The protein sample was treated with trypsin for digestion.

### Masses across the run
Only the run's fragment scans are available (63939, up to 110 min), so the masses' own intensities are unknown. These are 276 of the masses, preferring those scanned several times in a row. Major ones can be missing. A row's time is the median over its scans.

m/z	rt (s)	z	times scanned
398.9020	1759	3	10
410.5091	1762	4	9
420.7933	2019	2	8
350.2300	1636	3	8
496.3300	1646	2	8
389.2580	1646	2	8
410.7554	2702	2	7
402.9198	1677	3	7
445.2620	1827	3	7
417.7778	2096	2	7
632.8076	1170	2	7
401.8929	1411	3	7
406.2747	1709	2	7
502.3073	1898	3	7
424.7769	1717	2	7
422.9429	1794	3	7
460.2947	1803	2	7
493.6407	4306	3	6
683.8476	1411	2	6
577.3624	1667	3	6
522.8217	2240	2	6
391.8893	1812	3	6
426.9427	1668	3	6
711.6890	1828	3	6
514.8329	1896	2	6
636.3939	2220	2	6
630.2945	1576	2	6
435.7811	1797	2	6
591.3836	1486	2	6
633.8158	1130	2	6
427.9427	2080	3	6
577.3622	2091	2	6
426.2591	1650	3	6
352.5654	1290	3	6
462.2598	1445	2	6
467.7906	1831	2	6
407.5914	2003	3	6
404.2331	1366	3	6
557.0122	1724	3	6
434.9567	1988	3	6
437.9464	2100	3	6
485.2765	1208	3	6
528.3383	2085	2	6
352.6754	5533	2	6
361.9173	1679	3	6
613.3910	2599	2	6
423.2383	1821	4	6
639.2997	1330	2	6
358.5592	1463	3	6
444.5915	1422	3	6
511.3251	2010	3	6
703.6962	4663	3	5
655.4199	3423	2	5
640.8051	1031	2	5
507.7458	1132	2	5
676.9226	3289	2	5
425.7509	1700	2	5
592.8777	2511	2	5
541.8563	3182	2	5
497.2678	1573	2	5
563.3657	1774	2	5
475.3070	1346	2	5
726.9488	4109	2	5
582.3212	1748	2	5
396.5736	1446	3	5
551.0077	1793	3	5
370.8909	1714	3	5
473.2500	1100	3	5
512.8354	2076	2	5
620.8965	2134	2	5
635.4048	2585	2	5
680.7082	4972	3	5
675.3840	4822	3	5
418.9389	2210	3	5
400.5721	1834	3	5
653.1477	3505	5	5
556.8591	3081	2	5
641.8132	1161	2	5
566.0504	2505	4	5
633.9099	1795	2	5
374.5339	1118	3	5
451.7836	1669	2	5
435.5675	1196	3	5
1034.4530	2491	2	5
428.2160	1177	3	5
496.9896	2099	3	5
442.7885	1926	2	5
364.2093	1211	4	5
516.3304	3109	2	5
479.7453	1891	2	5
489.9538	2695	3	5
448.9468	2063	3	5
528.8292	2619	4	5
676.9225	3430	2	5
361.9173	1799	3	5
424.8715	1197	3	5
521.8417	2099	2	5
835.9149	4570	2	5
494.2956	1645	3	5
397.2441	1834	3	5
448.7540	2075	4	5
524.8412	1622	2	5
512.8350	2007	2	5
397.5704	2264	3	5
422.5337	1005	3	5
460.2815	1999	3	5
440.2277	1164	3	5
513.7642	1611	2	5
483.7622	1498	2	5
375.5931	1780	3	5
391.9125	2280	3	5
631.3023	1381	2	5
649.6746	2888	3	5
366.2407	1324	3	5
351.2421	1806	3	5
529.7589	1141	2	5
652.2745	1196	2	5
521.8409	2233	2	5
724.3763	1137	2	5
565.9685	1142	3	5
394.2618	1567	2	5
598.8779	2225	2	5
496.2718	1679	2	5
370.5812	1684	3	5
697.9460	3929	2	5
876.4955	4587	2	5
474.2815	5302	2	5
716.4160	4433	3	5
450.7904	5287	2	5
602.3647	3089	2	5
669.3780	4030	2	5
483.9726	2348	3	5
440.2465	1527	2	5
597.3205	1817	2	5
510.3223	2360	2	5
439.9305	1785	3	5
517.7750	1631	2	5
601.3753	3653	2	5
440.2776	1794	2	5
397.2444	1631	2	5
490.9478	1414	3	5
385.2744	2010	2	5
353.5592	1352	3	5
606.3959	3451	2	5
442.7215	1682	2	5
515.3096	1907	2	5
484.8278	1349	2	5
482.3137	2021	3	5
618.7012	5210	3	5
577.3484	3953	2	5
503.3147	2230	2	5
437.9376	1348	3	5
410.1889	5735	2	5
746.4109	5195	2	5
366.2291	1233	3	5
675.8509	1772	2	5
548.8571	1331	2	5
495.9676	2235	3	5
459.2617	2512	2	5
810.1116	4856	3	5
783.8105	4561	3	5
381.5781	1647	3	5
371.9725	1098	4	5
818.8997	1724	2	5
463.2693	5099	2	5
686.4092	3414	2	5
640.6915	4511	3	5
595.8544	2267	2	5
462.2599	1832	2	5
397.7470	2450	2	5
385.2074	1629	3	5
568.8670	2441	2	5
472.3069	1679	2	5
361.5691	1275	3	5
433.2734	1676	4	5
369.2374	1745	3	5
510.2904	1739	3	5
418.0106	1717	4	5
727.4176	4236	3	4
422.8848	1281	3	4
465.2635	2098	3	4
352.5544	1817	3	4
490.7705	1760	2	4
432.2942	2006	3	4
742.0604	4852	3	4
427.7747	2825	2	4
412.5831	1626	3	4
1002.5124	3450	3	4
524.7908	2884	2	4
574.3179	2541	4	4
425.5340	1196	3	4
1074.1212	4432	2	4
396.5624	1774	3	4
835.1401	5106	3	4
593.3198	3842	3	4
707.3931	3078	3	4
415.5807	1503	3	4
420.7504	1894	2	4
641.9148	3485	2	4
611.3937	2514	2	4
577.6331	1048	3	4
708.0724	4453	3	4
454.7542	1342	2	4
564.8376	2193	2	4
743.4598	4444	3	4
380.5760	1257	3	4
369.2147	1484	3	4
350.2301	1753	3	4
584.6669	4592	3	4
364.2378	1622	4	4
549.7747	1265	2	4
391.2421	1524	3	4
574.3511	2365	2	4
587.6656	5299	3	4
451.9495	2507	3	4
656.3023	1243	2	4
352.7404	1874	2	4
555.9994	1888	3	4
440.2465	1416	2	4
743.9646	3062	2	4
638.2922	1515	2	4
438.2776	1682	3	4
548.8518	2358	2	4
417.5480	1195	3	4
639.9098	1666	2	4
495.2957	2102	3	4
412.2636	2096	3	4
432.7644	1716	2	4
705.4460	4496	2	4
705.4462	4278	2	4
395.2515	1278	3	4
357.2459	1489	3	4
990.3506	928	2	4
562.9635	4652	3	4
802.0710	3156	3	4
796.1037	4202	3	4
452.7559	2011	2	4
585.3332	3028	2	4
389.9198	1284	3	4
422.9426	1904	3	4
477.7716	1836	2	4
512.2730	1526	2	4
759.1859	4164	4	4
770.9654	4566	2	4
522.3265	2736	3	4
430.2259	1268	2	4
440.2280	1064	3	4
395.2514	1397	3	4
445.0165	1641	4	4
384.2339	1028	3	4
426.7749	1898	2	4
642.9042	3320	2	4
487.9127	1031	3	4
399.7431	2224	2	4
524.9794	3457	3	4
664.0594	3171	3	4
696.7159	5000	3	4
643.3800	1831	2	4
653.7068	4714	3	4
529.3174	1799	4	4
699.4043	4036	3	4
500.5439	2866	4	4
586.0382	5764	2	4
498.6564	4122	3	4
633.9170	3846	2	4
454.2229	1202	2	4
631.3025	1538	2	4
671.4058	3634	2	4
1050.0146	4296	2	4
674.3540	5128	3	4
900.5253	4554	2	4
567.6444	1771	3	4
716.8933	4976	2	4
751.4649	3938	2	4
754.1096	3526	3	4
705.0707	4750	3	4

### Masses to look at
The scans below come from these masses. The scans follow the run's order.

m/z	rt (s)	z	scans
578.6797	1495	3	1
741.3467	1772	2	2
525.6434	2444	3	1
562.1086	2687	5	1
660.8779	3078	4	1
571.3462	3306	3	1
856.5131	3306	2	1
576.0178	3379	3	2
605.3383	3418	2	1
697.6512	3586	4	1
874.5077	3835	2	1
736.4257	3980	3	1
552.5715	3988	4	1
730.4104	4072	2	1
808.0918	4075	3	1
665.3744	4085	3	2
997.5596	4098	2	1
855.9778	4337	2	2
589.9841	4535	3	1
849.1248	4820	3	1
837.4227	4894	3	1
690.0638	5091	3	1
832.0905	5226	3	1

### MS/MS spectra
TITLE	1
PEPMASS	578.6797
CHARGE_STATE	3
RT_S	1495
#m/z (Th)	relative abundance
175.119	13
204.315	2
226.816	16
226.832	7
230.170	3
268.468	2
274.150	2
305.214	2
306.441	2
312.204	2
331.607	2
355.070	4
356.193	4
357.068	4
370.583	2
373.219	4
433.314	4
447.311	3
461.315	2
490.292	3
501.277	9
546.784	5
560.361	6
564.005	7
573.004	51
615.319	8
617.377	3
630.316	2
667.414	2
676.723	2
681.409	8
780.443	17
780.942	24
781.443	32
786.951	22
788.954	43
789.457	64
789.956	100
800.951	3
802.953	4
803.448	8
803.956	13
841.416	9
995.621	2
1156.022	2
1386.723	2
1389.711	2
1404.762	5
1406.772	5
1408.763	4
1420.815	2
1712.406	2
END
Assignments:
175.119  y1 +R
373.219  y3 +PT
501.277  y4 +Q
615.319  y5 +N
841.416  y7 +PE
461.315  b1 +[+304.2071]-R
447.311  b2++ +K[+304.2071]
560.361  b4++ +PE
617.377  b5++ +N
681.409  b6++ +Q
356.193  y3-NH3
573.004  precursor-NH3+++
305.214  intact tag
Leading candidate: [+304.2071]-RK[+304.2071]PENQPTR (confidence 99%)

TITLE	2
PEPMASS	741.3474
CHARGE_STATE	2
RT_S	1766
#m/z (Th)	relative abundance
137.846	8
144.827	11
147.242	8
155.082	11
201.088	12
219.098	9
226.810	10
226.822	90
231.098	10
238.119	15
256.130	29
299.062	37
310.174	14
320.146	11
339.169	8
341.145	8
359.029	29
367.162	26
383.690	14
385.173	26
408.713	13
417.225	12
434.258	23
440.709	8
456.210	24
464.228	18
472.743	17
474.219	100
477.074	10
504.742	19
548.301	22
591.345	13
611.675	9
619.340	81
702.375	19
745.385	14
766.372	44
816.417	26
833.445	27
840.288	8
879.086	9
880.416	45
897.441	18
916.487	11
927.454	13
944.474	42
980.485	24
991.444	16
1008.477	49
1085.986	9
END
Assignments:
219.098  y2 +EA
320.146  y3 +T
474.219  y5 +PG
434.258  b1 +[+304.2071]-E
548.301  b2 +N
619.340  b3 +A
766.372  b4 +M[+15.9949]
880.416  b5 +N
1008.477  b6 +Q
201.088  y2-H2O
456.210  y5-H2O
702.375  b4-CH4SO
816.417  b5-CH4SO
944.474  b6-CH4SO
991.444  b6-NH3
591.345  a3
980.485  a6
238.119  internal PGT-H2O
256.130  internal PGT
385.173  internal PGTE
Leading candidate: [+304.2071]-ENAM[+15.9949]NQPGTEA (confidence 99%)

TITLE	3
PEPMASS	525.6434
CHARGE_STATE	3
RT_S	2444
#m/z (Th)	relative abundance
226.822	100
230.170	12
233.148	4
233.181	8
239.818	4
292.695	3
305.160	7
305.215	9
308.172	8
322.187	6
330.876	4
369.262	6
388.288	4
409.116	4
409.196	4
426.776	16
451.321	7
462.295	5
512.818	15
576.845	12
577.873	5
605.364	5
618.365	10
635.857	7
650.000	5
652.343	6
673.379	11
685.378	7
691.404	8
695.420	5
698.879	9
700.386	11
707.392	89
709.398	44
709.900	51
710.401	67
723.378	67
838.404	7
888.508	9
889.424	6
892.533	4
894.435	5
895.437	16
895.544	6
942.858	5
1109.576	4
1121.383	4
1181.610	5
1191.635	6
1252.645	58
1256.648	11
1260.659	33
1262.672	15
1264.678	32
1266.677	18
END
Assignments:
322.187  y2 +FR
652.343  y5 +TQT
723.378  y6 +A
838.404  y7 +D
369.262  b1++ +[+304.2071]-K[+304.2071]
426.776  b2++ +D
462.295  b3++ +A
512.818  b4++ +T
576.845  b5++ +Q
305.160  y2-NH3
618.365  b6-H2O++
305.215  intact tag
Leading candidate: [+304.2071]-K[+304.2071]DATQTFR (confidence 99%)

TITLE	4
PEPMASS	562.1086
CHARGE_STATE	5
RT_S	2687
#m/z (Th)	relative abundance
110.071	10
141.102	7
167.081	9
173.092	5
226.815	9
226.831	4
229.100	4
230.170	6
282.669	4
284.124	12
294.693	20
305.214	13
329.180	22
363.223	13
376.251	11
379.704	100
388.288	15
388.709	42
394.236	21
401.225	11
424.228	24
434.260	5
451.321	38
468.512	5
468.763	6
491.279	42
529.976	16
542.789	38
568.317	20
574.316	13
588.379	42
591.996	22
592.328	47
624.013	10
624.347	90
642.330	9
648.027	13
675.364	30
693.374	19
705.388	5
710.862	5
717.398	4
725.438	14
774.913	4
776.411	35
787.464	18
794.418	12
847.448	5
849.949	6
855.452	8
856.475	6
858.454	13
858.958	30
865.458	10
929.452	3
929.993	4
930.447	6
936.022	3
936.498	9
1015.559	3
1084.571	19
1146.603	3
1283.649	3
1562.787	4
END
Assignments:
451.321  y1 +K[+304.2071]
588.379  y2 +H
294.693  y2++
725.438  y3 +H
363.223  y3++
856.475  y4 +M
1084.571  y6 +PM
542.789  y6++
529.976  y8+++ +AK[+304.2071]
568.317  y9+++ +D
591.996  y10+++ +A
936.022  y11++ +P
624.347  y11+++
648.027  y12+++ +A
705.388  y14+++ +TA
376.251  b1 +[+304.2071]-A
491.279  b2 +D
592.328  b3 +T
693.374  b4 +T
794.418  b5 +T
865.458  b6 +A
936.498  b7 +A
574.316  b3-H2O
675.364  b4-H2O
776.411  b5-H2O
847.448  b6-H2O
173.092  internal TA
229.100  internal PM
284.124  internal PAD
787.464  internal PADAK[+304.2071]
110.071  immonium H
305.214  intact tag
Leading candidate: [+304.2071]-ADTTTAAPADAK[+304.2071]PMMHHK[+304.2071] (confidence 99%)

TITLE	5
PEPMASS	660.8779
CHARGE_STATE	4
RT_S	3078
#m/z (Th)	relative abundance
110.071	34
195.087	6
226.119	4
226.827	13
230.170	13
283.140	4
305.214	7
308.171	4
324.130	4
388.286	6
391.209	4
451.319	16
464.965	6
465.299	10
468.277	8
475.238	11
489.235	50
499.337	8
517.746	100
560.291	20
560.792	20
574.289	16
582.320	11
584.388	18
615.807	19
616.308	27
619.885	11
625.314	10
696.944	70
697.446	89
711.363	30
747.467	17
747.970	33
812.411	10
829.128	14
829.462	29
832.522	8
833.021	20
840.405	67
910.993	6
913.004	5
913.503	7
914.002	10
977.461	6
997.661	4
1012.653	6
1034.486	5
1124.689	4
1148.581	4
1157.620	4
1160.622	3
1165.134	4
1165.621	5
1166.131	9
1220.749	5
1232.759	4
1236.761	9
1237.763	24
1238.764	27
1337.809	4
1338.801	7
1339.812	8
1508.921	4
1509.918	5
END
Assignments:
451.319  y1 +K[+304.2071]
997.661  y3 +NK[+304.2071]
499.337  y3++
584.388  y5++ +GL
696.944  y7++ +PQ
464.965  y7+++
747.467  y8++ +T
832.522  y10++ +GI
468.277  b1 +[+304.2071]-Y
582.320  b2 +N
711.363  b3 +E
840.405  b4 +E
977.461  b5 +H
489.235  b5++
1034.486  b6 +G
517.746  b6++
574.289  b7++ +I
615.807  b8-H2O++
812.411  a4
195.087  internal HG
226.119  internal PQ
283.140  internal PQG
308.171  internal HGI
324.130  internal EHG
110.071  immonium H
305.214  intact tag
616.308  b8-H2O++ isotope
697.446  y7++ isotope
Leading candidate: [+304.2071]-YNEEHGITPQGLNK[+304.2071]K[+304.2071] (confidence 99%)

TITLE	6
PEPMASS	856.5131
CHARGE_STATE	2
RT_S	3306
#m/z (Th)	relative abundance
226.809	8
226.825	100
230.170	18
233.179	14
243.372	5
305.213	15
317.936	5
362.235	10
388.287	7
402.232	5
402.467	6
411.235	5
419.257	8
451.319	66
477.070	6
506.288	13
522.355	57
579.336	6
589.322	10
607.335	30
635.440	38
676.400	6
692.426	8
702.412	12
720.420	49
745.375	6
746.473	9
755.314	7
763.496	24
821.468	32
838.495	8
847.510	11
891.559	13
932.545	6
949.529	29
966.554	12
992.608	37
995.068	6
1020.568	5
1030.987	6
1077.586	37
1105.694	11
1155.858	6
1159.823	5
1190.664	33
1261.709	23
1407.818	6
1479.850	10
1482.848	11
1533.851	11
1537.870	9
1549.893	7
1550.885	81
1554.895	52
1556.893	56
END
Assignments:
451.319  y1 +K[+304.2071]
522.355  y2 +A
635.440  y3 +L
763.496  y4 +Q
891.559  y5 +Q
992.608  y6 +T
1105.694  y7 +I
362.235  b1 +[+304.2071]-G
419.257  b2 +G
506.288  b3 +S
607.335  b4 +T
720.420  b5 +I
821.468  b6 +T
949.529  b7 +Q
1077.586  b8 +Q
1190.664  b9 +L
1261.709  b10 +A
746.473  y4-NH3
589.322  b4-H2O
702.412  b5-H2O
692.426  a5
847.510  precursor-H2O++
305.213  intact tag
Leading candidate: [+304.2071]-GGSTITQQLAK[+304.2071] (confidence 99%)

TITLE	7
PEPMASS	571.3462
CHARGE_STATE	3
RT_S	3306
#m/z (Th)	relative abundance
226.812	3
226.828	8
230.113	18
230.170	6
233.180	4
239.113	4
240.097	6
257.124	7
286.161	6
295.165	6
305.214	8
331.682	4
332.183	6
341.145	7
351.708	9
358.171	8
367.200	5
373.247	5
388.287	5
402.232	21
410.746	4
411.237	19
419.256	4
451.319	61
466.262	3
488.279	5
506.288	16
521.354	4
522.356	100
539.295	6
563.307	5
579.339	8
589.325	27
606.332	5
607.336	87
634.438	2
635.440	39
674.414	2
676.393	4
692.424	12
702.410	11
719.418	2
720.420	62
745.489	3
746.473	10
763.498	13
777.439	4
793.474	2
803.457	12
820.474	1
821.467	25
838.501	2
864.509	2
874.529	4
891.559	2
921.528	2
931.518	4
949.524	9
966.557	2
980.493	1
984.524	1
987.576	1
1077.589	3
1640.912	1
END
Same neutral mass as scan 6, at another charge and at about the same time. Recurring here: that scan's b6, b7, b8, y1, y2, y3, y4 and y5.
Assignments:
451.319  y1 +K[+304.2071]
522.356  y2 +A
635.440  y3 +L
763.498  y4 +Q
891.559  y5 +Q
419.256  b2 +[+304.2071]-GG
506.288  b3 +S
607.336  b4 +T
720.420  b5 +I
821.467  b6 +T
949.524  b7 +Q
1077.589  b8 +Q
745.489  y4-H2O
746.473  y4-NH3
874.529  y5-NH3
488.279  b3-H2O
589.325  b4-H2O
702.410  b5-H2O
803.457  b6-H2O
931.518  b7-H2O
579.339  a4
692.424  a5
793.474  a6
921.528  a7
230.113  internal TQ
257.124  internal QQ
358.171  internal TQQ
305.214  intact tag
Leading candidate: [+304.2071]-GGSTITQQLAK[+304.2071] (confidence 99%)

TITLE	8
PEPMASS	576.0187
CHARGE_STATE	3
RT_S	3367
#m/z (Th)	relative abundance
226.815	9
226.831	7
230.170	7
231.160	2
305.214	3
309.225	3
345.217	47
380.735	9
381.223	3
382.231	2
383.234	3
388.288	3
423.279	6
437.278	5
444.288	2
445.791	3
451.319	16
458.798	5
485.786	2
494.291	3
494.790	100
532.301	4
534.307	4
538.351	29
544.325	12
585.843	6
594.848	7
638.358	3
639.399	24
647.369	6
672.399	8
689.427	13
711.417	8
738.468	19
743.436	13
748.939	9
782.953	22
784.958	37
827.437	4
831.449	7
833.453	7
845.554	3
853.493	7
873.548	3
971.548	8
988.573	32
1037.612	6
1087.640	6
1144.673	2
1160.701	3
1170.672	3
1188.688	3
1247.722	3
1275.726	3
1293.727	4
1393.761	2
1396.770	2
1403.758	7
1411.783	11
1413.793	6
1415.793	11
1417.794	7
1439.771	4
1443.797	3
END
Assignments:
451.319  y1 +K[+304.2071]
538.351  y2 +S
639.399  y3 +T
738.468  y4 +V
853.493  y5 +D
1037.612  y7 +AI
231.160  b1++ +[+304.2071]-R
689.427  b3 +ID
345.217  b3++
380.735  b4++ +A
873.548  b5 +I
437.278  b5++
988.573  b6 +D
494.790  b6++
1087.640  b7 +V
544.325  b7++
1188.688  b8 +T
594.848  b8++
1275.726  b9 +S
638.358  b9++
1247.722  y9-H2O
672.399  b3-NH3
743.436  b4-NH3
971.548  b6-NH3
485.786  b6-H2O++
1170.672  b8-H2O
585.843  b8-H2O++
845.554  a5
1160.701  a8
305.214  intact tag
Leading candidate: [+304.2071]-RIDAIDVTSK[+304.2071] (confidence 99%)

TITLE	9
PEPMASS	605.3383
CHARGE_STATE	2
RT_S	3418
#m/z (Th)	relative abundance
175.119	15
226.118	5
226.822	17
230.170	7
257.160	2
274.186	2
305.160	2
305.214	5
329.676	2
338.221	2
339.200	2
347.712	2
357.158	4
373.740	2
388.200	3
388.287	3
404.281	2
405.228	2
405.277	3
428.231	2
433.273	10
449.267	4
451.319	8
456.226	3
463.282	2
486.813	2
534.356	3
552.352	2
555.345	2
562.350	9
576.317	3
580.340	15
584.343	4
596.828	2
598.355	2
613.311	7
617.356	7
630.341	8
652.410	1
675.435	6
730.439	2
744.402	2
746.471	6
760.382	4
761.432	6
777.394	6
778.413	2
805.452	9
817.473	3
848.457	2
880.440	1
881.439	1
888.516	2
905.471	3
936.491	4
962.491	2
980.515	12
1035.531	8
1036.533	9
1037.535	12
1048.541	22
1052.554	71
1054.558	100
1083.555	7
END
Assignments:
175.119  y1 +R
274.186  y2 +V
405.228  y3 +M
630.341  y5 +PQ
433.273  b1 +[+304.2071]-Q
580.340  b2 +F
805.452  b4 +PQ
936.491  b5 +M
257.160  y2-NH3
388.200  y3-NH3
613.311  y5-NH3
760.382  y6-NH3
405.277  a1
596.828  precursor-NH3++
305.214  intact tag
Leading candidate: [+304.2071]-QFPQMVR (confidence 98%)

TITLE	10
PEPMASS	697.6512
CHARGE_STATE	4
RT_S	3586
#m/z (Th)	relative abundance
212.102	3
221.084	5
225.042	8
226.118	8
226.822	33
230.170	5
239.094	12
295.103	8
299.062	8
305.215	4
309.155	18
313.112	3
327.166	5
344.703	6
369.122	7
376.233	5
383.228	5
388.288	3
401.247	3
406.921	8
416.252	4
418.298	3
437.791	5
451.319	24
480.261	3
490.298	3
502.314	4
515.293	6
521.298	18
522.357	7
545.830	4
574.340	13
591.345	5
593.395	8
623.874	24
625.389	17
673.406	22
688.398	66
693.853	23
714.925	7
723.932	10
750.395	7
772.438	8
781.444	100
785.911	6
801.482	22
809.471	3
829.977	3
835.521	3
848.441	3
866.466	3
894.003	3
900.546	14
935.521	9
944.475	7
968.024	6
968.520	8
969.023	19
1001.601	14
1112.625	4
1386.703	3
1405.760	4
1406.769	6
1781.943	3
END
Assignments:
490.298  y4
591.345  y5 +T
688.398  y6 +P
344.703  y6++
801.482  y7 +L
401.247  y7++
900.546  y8 +V
1001.601  y9 +T
437.791  b2++ +[+304.2071]-K[+304.2071]H
502.314  b3++ +E
545.830  b4++ +S
574.340  b5++ +G
383.228  b5+++
623.874  b6++ +V
416.252  b6+++
673.406  b7++ +V
723.932  b8++ +T
781.444  b9++ +D
521.298  b9+++
829.977  b10++ +P
894.003  b11++ +Q
1112.625  y10-NH3
714.925  b8-H2O++
772.438  b9-H2O++
935.521  b12-H2O++
226.118  internal PQ
309.155  internal PQT-H2O
327.166  internal PQT
305.215  intact tag
Leading candidate: [+304.2071]-K[+304.2071]HESGVVTDPQTVLPTTTLR (confidence 99%)

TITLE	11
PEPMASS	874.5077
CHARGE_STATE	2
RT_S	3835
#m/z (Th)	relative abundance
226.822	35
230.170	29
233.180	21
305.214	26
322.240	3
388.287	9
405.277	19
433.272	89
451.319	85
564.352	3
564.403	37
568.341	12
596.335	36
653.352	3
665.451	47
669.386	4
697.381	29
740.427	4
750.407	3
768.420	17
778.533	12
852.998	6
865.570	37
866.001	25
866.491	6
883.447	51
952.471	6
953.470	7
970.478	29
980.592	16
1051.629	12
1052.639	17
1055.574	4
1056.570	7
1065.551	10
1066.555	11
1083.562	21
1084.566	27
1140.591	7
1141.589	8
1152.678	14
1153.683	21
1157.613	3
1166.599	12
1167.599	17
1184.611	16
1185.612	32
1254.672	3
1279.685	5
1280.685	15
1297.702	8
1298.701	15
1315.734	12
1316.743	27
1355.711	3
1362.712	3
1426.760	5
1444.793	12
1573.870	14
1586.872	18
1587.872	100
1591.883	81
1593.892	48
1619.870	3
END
Assignments:
451.319  y1 +K[+304.2071]
564.403  y2 +L
665.451  y3 +T
778.533  y4 +L
865.570  y5 +S
980.592  y6 +D
1051.629  y7 +A
1152.678  y8 +T
1315.734  y9 +Y
433.272  b1 +[+304.2071]-Q
596.335  b2 +Y
697.381  b3 +T
768.420  b4 +A
883.447  b5 +D
970.478  b6 +S
1083.562  b7 +L
1184.611  b8 +T
1297.702  b9 +L
750.407  b4-H2O
952.471  b6-H2O
1065.551  b7-H2O
1166.599  b8-H2O
1279.685  b9-H2O
405.277  a1
568.341  a2
669.386  a3
740.427  a4
1055.574  a7
866.001  precursor-NH3++
305.214  intact tag
1066.555  b7-H2O isotope
1084.566  b7 isotope
Leading candidate: [+304.2071]-QYTADSLTLK[+304.2071] (confidence 99%)

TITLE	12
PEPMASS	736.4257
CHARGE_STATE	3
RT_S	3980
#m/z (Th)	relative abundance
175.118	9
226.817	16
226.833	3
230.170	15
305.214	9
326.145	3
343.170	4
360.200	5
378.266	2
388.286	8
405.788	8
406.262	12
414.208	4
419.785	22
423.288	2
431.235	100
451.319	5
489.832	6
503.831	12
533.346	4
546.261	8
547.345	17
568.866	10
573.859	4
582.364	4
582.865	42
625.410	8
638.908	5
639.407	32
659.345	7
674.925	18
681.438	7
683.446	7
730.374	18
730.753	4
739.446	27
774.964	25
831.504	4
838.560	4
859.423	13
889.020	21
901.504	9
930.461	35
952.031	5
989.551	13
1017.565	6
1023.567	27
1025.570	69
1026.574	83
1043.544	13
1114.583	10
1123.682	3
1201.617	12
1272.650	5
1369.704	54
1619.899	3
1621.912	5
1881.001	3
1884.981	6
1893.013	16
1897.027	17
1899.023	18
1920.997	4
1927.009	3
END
Assignments:
175.118  y1 +R
360.200  y3 +GQ
431.235  y4 +A
546.261  y5 +D
659.345  y6 +I
859.423  y8 +EA
930.461  y9 +A
1043.544  y10 +I
1114.583  y11 +A
1201.617  y12 +S
1272.650  y13 +A
1369.704  y14 +P
901.504  y15++ +K[+304.2071]
406.262  b1 +[+304.2071]-T
838.560  b2 +K[+304.2071]
419.785  b2++
503.831  b4++ +PA
547.345  b5++ +S
582.865  b6++ +A
639.407  b7++ +I
674.925  b8++ +A
739.446  b9++ +E
774.964  b10++ +A
831.504  b11++ +I
889.020  b12++ +D
343.170  y3-NH3
414.208  y4-NH3
573.859  b6-H2O++
378.266  a1
730.753  precursor-NH3+++
305.214  intact tag
Leading candidate: [+304.2071]-TK[+304.2071]PASAIAEAIDAGQR (confidence 99%)

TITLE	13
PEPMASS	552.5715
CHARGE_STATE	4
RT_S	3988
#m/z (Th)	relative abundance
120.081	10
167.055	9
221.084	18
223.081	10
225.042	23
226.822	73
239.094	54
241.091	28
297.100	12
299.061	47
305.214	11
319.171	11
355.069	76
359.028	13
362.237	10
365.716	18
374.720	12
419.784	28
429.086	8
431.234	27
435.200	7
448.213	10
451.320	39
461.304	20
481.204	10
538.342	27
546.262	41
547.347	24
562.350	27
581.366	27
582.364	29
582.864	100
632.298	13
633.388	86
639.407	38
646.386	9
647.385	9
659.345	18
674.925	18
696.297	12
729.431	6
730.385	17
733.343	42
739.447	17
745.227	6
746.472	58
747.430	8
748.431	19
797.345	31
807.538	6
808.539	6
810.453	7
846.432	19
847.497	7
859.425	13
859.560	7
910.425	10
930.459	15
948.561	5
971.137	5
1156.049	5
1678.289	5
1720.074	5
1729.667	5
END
The same neutral mass as scan 12, at another charge and at about the same time. Recurring here: that scan's b7++, b8++, b9++, y4, y5, y6, y8 and y9.
Assignments:
431.234  y4
546.262  y5 +D
659.345  y6 +I
730.385  y7 +A
859.425  y8 +E
930.459  y9 +A
419.784  b2++ +[+304.2071]-TK[+304.2071]
547.347  b5++ +PAS
582.864  b6++ +A
639.407  b7++ +I
674.925  b8++ +A
739.447  b9++ +E
538.342  b5-H2O++
305.214  intact tag
Leading candidate: [+304.2071]-TK[+304.2071]PASAIAEAIDAGQR (confidence 99%)
Likely co-fragmented peptide: [+304.2071]-GVTAIITM[+15.9949]TESGR, 3+, precursor 552.64. Ions: y3 319.171, y4 448.213, b2 461.304, b3 562.350, b4 633.388, y6 696.297, b5 746.472, y7 797.345, b6 859.560, y8 910.425

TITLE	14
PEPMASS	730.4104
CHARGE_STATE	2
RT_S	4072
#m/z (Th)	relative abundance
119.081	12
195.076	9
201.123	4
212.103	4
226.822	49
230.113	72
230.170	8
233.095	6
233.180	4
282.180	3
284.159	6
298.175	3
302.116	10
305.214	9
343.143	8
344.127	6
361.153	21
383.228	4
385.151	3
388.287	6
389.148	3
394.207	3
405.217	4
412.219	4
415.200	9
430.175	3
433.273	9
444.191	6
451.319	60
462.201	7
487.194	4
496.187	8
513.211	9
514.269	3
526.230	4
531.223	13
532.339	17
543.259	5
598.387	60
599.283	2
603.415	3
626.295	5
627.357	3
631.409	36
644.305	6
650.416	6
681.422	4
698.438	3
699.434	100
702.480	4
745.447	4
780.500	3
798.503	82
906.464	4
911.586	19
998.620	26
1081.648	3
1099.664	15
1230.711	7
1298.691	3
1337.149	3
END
Assignments:
451.319  y1 +K[+304.2071]
598.387  y2 +F
699.434  y3 +T
798.503  y4 +V
911.586  y5 +I
998.620  y6 +S
1099.664  y7 +T
1230.711  y8 +M
230.113  b2 +TQ
361.153  b3 +M
462.201  b4 +T
681.422  y3-H2O
780.500  y4-H2O
1081.648  y7-H2O
212.103  b2-H2O
343.143  b3-H2O
344.127  b3-NH3
444.191  b4-H2O
531.223  b5-H2O
644.305  b6-H2O
201.123  internal SI
233.095  internal MT
305.214  intact tag
Leading candidate: TQMTSIVTFK[+304.2071] (confidence 99%)

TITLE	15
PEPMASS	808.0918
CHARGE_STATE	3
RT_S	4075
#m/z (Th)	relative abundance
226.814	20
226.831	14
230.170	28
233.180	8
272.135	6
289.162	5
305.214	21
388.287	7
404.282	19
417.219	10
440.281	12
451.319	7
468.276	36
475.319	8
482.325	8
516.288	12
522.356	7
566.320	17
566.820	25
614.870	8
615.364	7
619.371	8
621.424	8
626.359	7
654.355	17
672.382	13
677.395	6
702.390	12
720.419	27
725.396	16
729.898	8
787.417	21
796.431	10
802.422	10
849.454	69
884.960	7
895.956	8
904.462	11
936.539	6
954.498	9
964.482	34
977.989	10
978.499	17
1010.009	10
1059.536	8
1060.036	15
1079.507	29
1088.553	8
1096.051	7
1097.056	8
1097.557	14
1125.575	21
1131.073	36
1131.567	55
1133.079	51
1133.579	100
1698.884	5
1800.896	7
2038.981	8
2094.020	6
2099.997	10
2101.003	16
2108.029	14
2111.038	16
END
Assignments:
289.162  y2 +NR
417.219  y3 +Q
516.288  y4 +V
615.364  y5 +V
702.390  y6 +S
849.454  y7 +F
964.482  y8 +D
1079.507  y9 +D
884.960  y13++
977.989  y14++ +W
468.276  b1 +[+304.2071]-Y
654.355  b2 +W
725.396  b3 +A
796.431  b4 +A
614.870  b5++ +K[+304.2071]
672.382  b6++ +D
729.898  b7++ +D
787.417  b8++ +D
904.462  b10++ +FS
272.135  y2-NH3
895.956  b10-NH3++
440.281  a1
626.359  a2
802.422  precursor-NH3+++
619.371  internal AK[+304.2071]D
305.214  intact tag
978.499  y14++ isotope
Leading candidate: [+304.2071]-YWAAK[+304.2071]DDDFSVVQNR (confidence 99%)

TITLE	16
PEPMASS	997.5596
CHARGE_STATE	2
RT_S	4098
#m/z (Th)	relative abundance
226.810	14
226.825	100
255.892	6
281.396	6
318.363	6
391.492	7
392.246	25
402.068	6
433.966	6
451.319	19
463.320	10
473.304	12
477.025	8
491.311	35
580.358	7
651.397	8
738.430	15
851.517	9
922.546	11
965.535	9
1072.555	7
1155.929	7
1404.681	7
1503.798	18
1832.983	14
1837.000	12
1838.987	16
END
Assignments:
451.319  y1 +K[+304.2071]
580.358  y2 +E
651.397  y3 +A
738.430  y4 +S
851.517  y5 +L
922.546  y6 +A
1503.798  y11
392.246  b1 +[+304.2071]-S
491.311  b2 +V
1072.555  b7
473.304  b2-H2O
463.320  a2
Leading candidate: [+304.2071]-SVPYSAYALSAEK[+304.2071] (confidence 99%)

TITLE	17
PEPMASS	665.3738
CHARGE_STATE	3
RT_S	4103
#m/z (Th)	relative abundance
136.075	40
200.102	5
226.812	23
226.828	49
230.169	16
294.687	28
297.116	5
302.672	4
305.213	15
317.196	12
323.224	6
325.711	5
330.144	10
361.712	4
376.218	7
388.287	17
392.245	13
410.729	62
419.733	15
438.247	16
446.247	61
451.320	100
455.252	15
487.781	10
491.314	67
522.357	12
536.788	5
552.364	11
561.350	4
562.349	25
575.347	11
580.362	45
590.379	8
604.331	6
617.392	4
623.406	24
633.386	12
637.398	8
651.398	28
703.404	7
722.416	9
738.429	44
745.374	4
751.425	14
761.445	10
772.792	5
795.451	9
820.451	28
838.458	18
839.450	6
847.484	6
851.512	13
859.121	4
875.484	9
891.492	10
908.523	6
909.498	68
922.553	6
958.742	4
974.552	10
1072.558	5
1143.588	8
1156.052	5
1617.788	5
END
Same neutral mass as scan 16, in a different charge state and at about the same time. The peaks in common include that scan's b2, b7, y1, y2, y3, y4, y5 and y6.
Assignments:
451.320  y1 +K[+304.2071]
580.362  y2 +E
651.398  y3 +A
738.429  y4 +S
851.512  y5 +L
922.553  y6 +A
392.245  b1 +[+304.2071]-S
491.314  b2 +V
751.425  b4 +PY
838.458  b5 +S
909.498  b6 +A
1072.558  b7 +Y
1143.588  b8 +A
562.349  y2-H2O
633.386  y3-H2O
317.196  y3-H2O++
820.451  b5-H2O
891.492  b6-H2O
136.075  immonium Y
305.213  intact tag
Leading candidate: [+304.2071]-SVPYSAYALSAEK[+304.2071] (confidence 99%)
Likely co-fragmented peptide: [+304.2071]-ASVAQNVILNETK[+304.2071], 3+, precursor 665.73. Ions: y2 552.364, b5 761.445, y4 795.451, b6 875.484, b7 974.552

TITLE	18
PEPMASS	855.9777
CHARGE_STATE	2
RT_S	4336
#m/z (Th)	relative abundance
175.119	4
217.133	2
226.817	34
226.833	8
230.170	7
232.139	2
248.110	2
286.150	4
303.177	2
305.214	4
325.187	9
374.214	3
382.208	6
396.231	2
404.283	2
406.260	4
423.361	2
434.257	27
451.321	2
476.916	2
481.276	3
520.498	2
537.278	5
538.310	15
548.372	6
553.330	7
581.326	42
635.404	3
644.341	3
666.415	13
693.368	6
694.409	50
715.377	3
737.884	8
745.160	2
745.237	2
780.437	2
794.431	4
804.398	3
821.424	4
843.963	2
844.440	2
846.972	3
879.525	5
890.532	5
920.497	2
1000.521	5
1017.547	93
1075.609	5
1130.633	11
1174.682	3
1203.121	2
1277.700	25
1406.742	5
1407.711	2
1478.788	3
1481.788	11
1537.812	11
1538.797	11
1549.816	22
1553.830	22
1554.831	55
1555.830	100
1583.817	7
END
Assignments:
175.119  y1 +R
232.139  y2 +G
303.177  y3 +A
374.214  y4 +A
537.278  y5 +Y
693.368  y7 +GV
821.424  y8 +Q
920.497  y9 +V
1017.547  y10 +P
1130.633  y11 +I
1277.700  y12 +F
434.257  b1 +[+304.2071]-E
581.326  b2 +F
694.409  b3 +I
890.532  b5 +PV
1075.609  b7 +QG
1174.682  b8 +V
286.150  y3-NH3
804.398  y8-NH3
1000.521  y10-NH3
406.260  a1
553.330  a2
666.415  a3
846.972  precursor-H2O++
325.187  internal PVQ
382.208  internal PVQG
481.276  internal PVQGV
644.341  internal PVQGVY
305.214  intact tag
Leading candidate: [+304.2071]-EFIPVQGVYAAGR (confidence 99%)

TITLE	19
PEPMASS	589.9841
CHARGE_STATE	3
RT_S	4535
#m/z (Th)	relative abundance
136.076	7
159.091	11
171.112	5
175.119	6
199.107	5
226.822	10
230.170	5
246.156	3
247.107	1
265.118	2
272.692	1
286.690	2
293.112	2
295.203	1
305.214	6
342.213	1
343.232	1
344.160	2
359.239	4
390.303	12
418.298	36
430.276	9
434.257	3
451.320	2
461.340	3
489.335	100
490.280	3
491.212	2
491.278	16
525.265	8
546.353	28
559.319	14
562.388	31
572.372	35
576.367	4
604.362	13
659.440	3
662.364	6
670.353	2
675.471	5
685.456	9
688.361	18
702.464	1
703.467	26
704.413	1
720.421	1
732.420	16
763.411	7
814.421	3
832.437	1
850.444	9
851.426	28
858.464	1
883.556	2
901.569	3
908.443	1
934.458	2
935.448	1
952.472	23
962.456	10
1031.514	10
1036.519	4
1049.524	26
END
Assignments:
175.119  y1 +R
359.239  y3 +AL
490.280  y4 +M
662.364  y6 +AT
763.411  y7 +T
850.444  y8 +S
1036.519  y9 +W
434.257  b1 +[+304.2071]-E
491.278  b2 +G
604.362  b3 +L
732.420  b4 +Q
342.213  y3-NH3
832.437  y8-H2O
576.367  a3
159.091  immonium W
305.214  intact tag
Leading candidate: [+304.2071]-EGLQWSTATMALR (confidence 99%)

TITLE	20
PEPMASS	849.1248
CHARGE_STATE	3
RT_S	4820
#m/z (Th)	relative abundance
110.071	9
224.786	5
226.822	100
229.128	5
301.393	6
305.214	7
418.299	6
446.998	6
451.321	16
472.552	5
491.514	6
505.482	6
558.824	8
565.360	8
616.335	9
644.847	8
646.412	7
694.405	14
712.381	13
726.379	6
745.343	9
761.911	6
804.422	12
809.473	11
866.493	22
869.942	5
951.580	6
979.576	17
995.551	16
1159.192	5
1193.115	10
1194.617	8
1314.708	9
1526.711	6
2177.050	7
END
Assignments:
451.321  y1 +K[+304.2071]
565.360  y2 +N
694.405  y3 +E
995.551  y6 +GMI
1314.708  y9 +GYV
418.299  b1 +[+304.2071]-L
646.412  b3 +EV
809.473  b4 +Y
866.493  b5 +G
979.576  b6 +I
558.824  b7++ +H
616.335  b8++ +N[+0.9840]
644.847  b9++ +G
726.379  b10++ +Y
804.422  b12++ +VG
869.942  b13++ +M
951.580  a6
110.071  immonium H
305.214  intact tag
Leading candidate: [+304.2071]-LEVYGIHN[+0.9840]GYVGMIENK[+304.2071] (confidence 99%)

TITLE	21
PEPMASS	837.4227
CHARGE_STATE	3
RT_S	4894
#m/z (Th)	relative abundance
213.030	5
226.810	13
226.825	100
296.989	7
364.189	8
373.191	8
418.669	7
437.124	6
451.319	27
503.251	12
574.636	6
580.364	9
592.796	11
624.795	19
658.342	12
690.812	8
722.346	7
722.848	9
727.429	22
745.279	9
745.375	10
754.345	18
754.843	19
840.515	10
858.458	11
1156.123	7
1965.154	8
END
Assignments:
451.319  y1 +K[+304.2071]
580.364  y2 +E
727.429  y3 +F
840.515  y4 +I
658.342  b3 +[+304.2071]-TDH
745.375  b4 +S
373.191  b4++
858.458  b5 +I
503.251  b6++ +M[+15.9949]
624.795  b8++ +QD
754.345  b10++ +MQ
364.189  b4-H2O++
754.843  b10++ isotope
Leading candidate: [+304.2071]-TDHSIM[+15.9949]QDMQYIFEK[+304.2071] (confidence 99%)

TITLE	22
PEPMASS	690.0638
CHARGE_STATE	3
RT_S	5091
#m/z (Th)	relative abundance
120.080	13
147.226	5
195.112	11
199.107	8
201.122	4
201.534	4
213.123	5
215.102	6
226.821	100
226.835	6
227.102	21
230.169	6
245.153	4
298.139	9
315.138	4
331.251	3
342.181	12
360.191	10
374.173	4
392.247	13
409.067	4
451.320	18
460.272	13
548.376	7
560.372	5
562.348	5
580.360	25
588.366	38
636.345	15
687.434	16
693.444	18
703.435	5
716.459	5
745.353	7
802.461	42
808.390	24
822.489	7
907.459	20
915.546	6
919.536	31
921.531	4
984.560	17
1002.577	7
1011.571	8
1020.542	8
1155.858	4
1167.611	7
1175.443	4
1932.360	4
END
Assignments:
451.320  y1 +K[+304.2071]
580.360  y2 +E
693.444  y3 +I
822.489  y4 +E
919.536  y5 +P
460.272  y5++
392.247  b1 +[+304.2071]-S
588.366  b3 +PV
687.434  b4 +V
802.461  b5 +D
915.546  b6 +I
1002.577  b7 +S
562.348  y2-H2O
984.560  b7-H2O
560.372  a3
199.107  internal PE-CO
201.122  internal IS
215.102  internal VD
227.102  internal PE
374.173  internal FPE
120.080  immonium F
Leading candidate: [+304.2071]-SPVVDISFPEIEK[+304.2071] (confidence 99%)

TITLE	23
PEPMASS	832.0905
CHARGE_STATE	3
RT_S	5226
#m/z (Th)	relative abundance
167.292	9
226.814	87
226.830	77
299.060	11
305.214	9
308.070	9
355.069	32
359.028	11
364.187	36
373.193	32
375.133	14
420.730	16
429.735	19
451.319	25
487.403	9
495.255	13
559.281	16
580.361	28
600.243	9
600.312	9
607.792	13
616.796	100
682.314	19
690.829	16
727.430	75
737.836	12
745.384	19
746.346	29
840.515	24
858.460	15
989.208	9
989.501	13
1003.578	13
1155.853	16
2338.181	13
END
Relative to scan 21, this peptide measures about 16.00 Da lighter. The peaks in common include that scan's b4, b4++, b5, y1, y2, y3 and y4. Moved by the same mass, divided by the ion's charge: that scan's b6++ to 495.255, b8++ to 616.796, b10++ to 746.346.
Assignments:
451.319  y1 +K[+304.2071]
580.361  y2 +E
727.430  y3 +F
840.515  y4 +I
1003.578  y5 +Y
745.384  b4
373.193  b4++
858.460  b5 +I
429.735  b5++
989.501  b6 +M
495.255  b6++
559.281  b7++ +Q
616.796  b8++ +D
682.314  b9++ +M
746.346  b10++ +Q
364.187  b4-H2O++
420.730  b5-H2O++
607.792  b8-H2O++
737.836  b10-NH3++
375.133  internal MQD
305.214  intact tag
Leading candidate: [+304.2071]-TDHSIMQDMQYIFEK[+304.2071] (confidence 99%)

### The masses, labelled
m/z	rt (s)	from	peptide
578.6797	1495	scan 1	[+304.2071]-RK[+304.2071]PENQPTR
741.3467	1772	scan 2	[+304.2071]-ENAM[+15.9949]NQPGTEA
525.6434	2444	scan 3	[+304.2071]-K[+304.2071]DATQTFR
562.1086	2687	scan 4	[+304.2071]-ADTTTAAPADAK[+304.2071]PMMHHK[+304.2071]
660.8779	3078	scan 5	[+304.2071]-YNEEHGITPQGLNK[+304.2071]K[+304.2071]
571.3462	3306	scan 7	[+304.2071]-GGSTITQQLAK[+304.2071]
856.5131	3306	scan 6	[+304.2071]-GGSTITQQLAK[+304.2071]
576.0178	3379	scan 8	[+304.2071]-RIDAIDVTSK[+304.2071]
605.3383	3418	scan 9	[+304.2071]-QFPQMVR
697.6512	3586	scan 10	[+304.2071]-K[+304.2071]HESGVVTDPQTVLPTTTLR
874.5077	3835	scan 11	[+304.2071]-QYTADSLTLK[+304.2071]
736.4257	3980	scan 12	[+304.2071]-TK[+304.2071]PASAIAEAIDAGQR
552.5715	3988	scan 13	[+304.2071]-TK[+304.2071]PASAIAEAIDAGQR
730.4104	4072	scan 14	TQMTSIVTFK[+304.2071]
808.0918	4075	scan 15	[+304.2071]-YWAAK[+304.2071]DDDFSVVQNR
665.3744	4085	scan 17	[+304.2071]-SVPYSAYALSAEK[+304.2071]
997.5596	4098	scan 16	[+304.2071]-SVPYSAYALSAEK[+304.2071]
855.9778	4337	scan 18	[+304.2071]-EFIPVQGVYAAGR
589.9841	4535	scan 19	[+304.2071]-EGLQWSTATMALR
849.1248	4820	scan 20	[+304.2071]-LEVYGIHN[+0.9840]GYVGMIENK[+304.2071]
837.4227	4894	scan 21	[+304.2071]-TDHSIM[+15.9949]QDMQYIFEK[+304.2071]
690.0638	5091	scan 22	[+304.2071]-SPVVDISFPEIEK[+304.2071]
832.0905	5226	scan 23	[+304.2071]-TDHSIMQDMQYIFEK[+304.2071]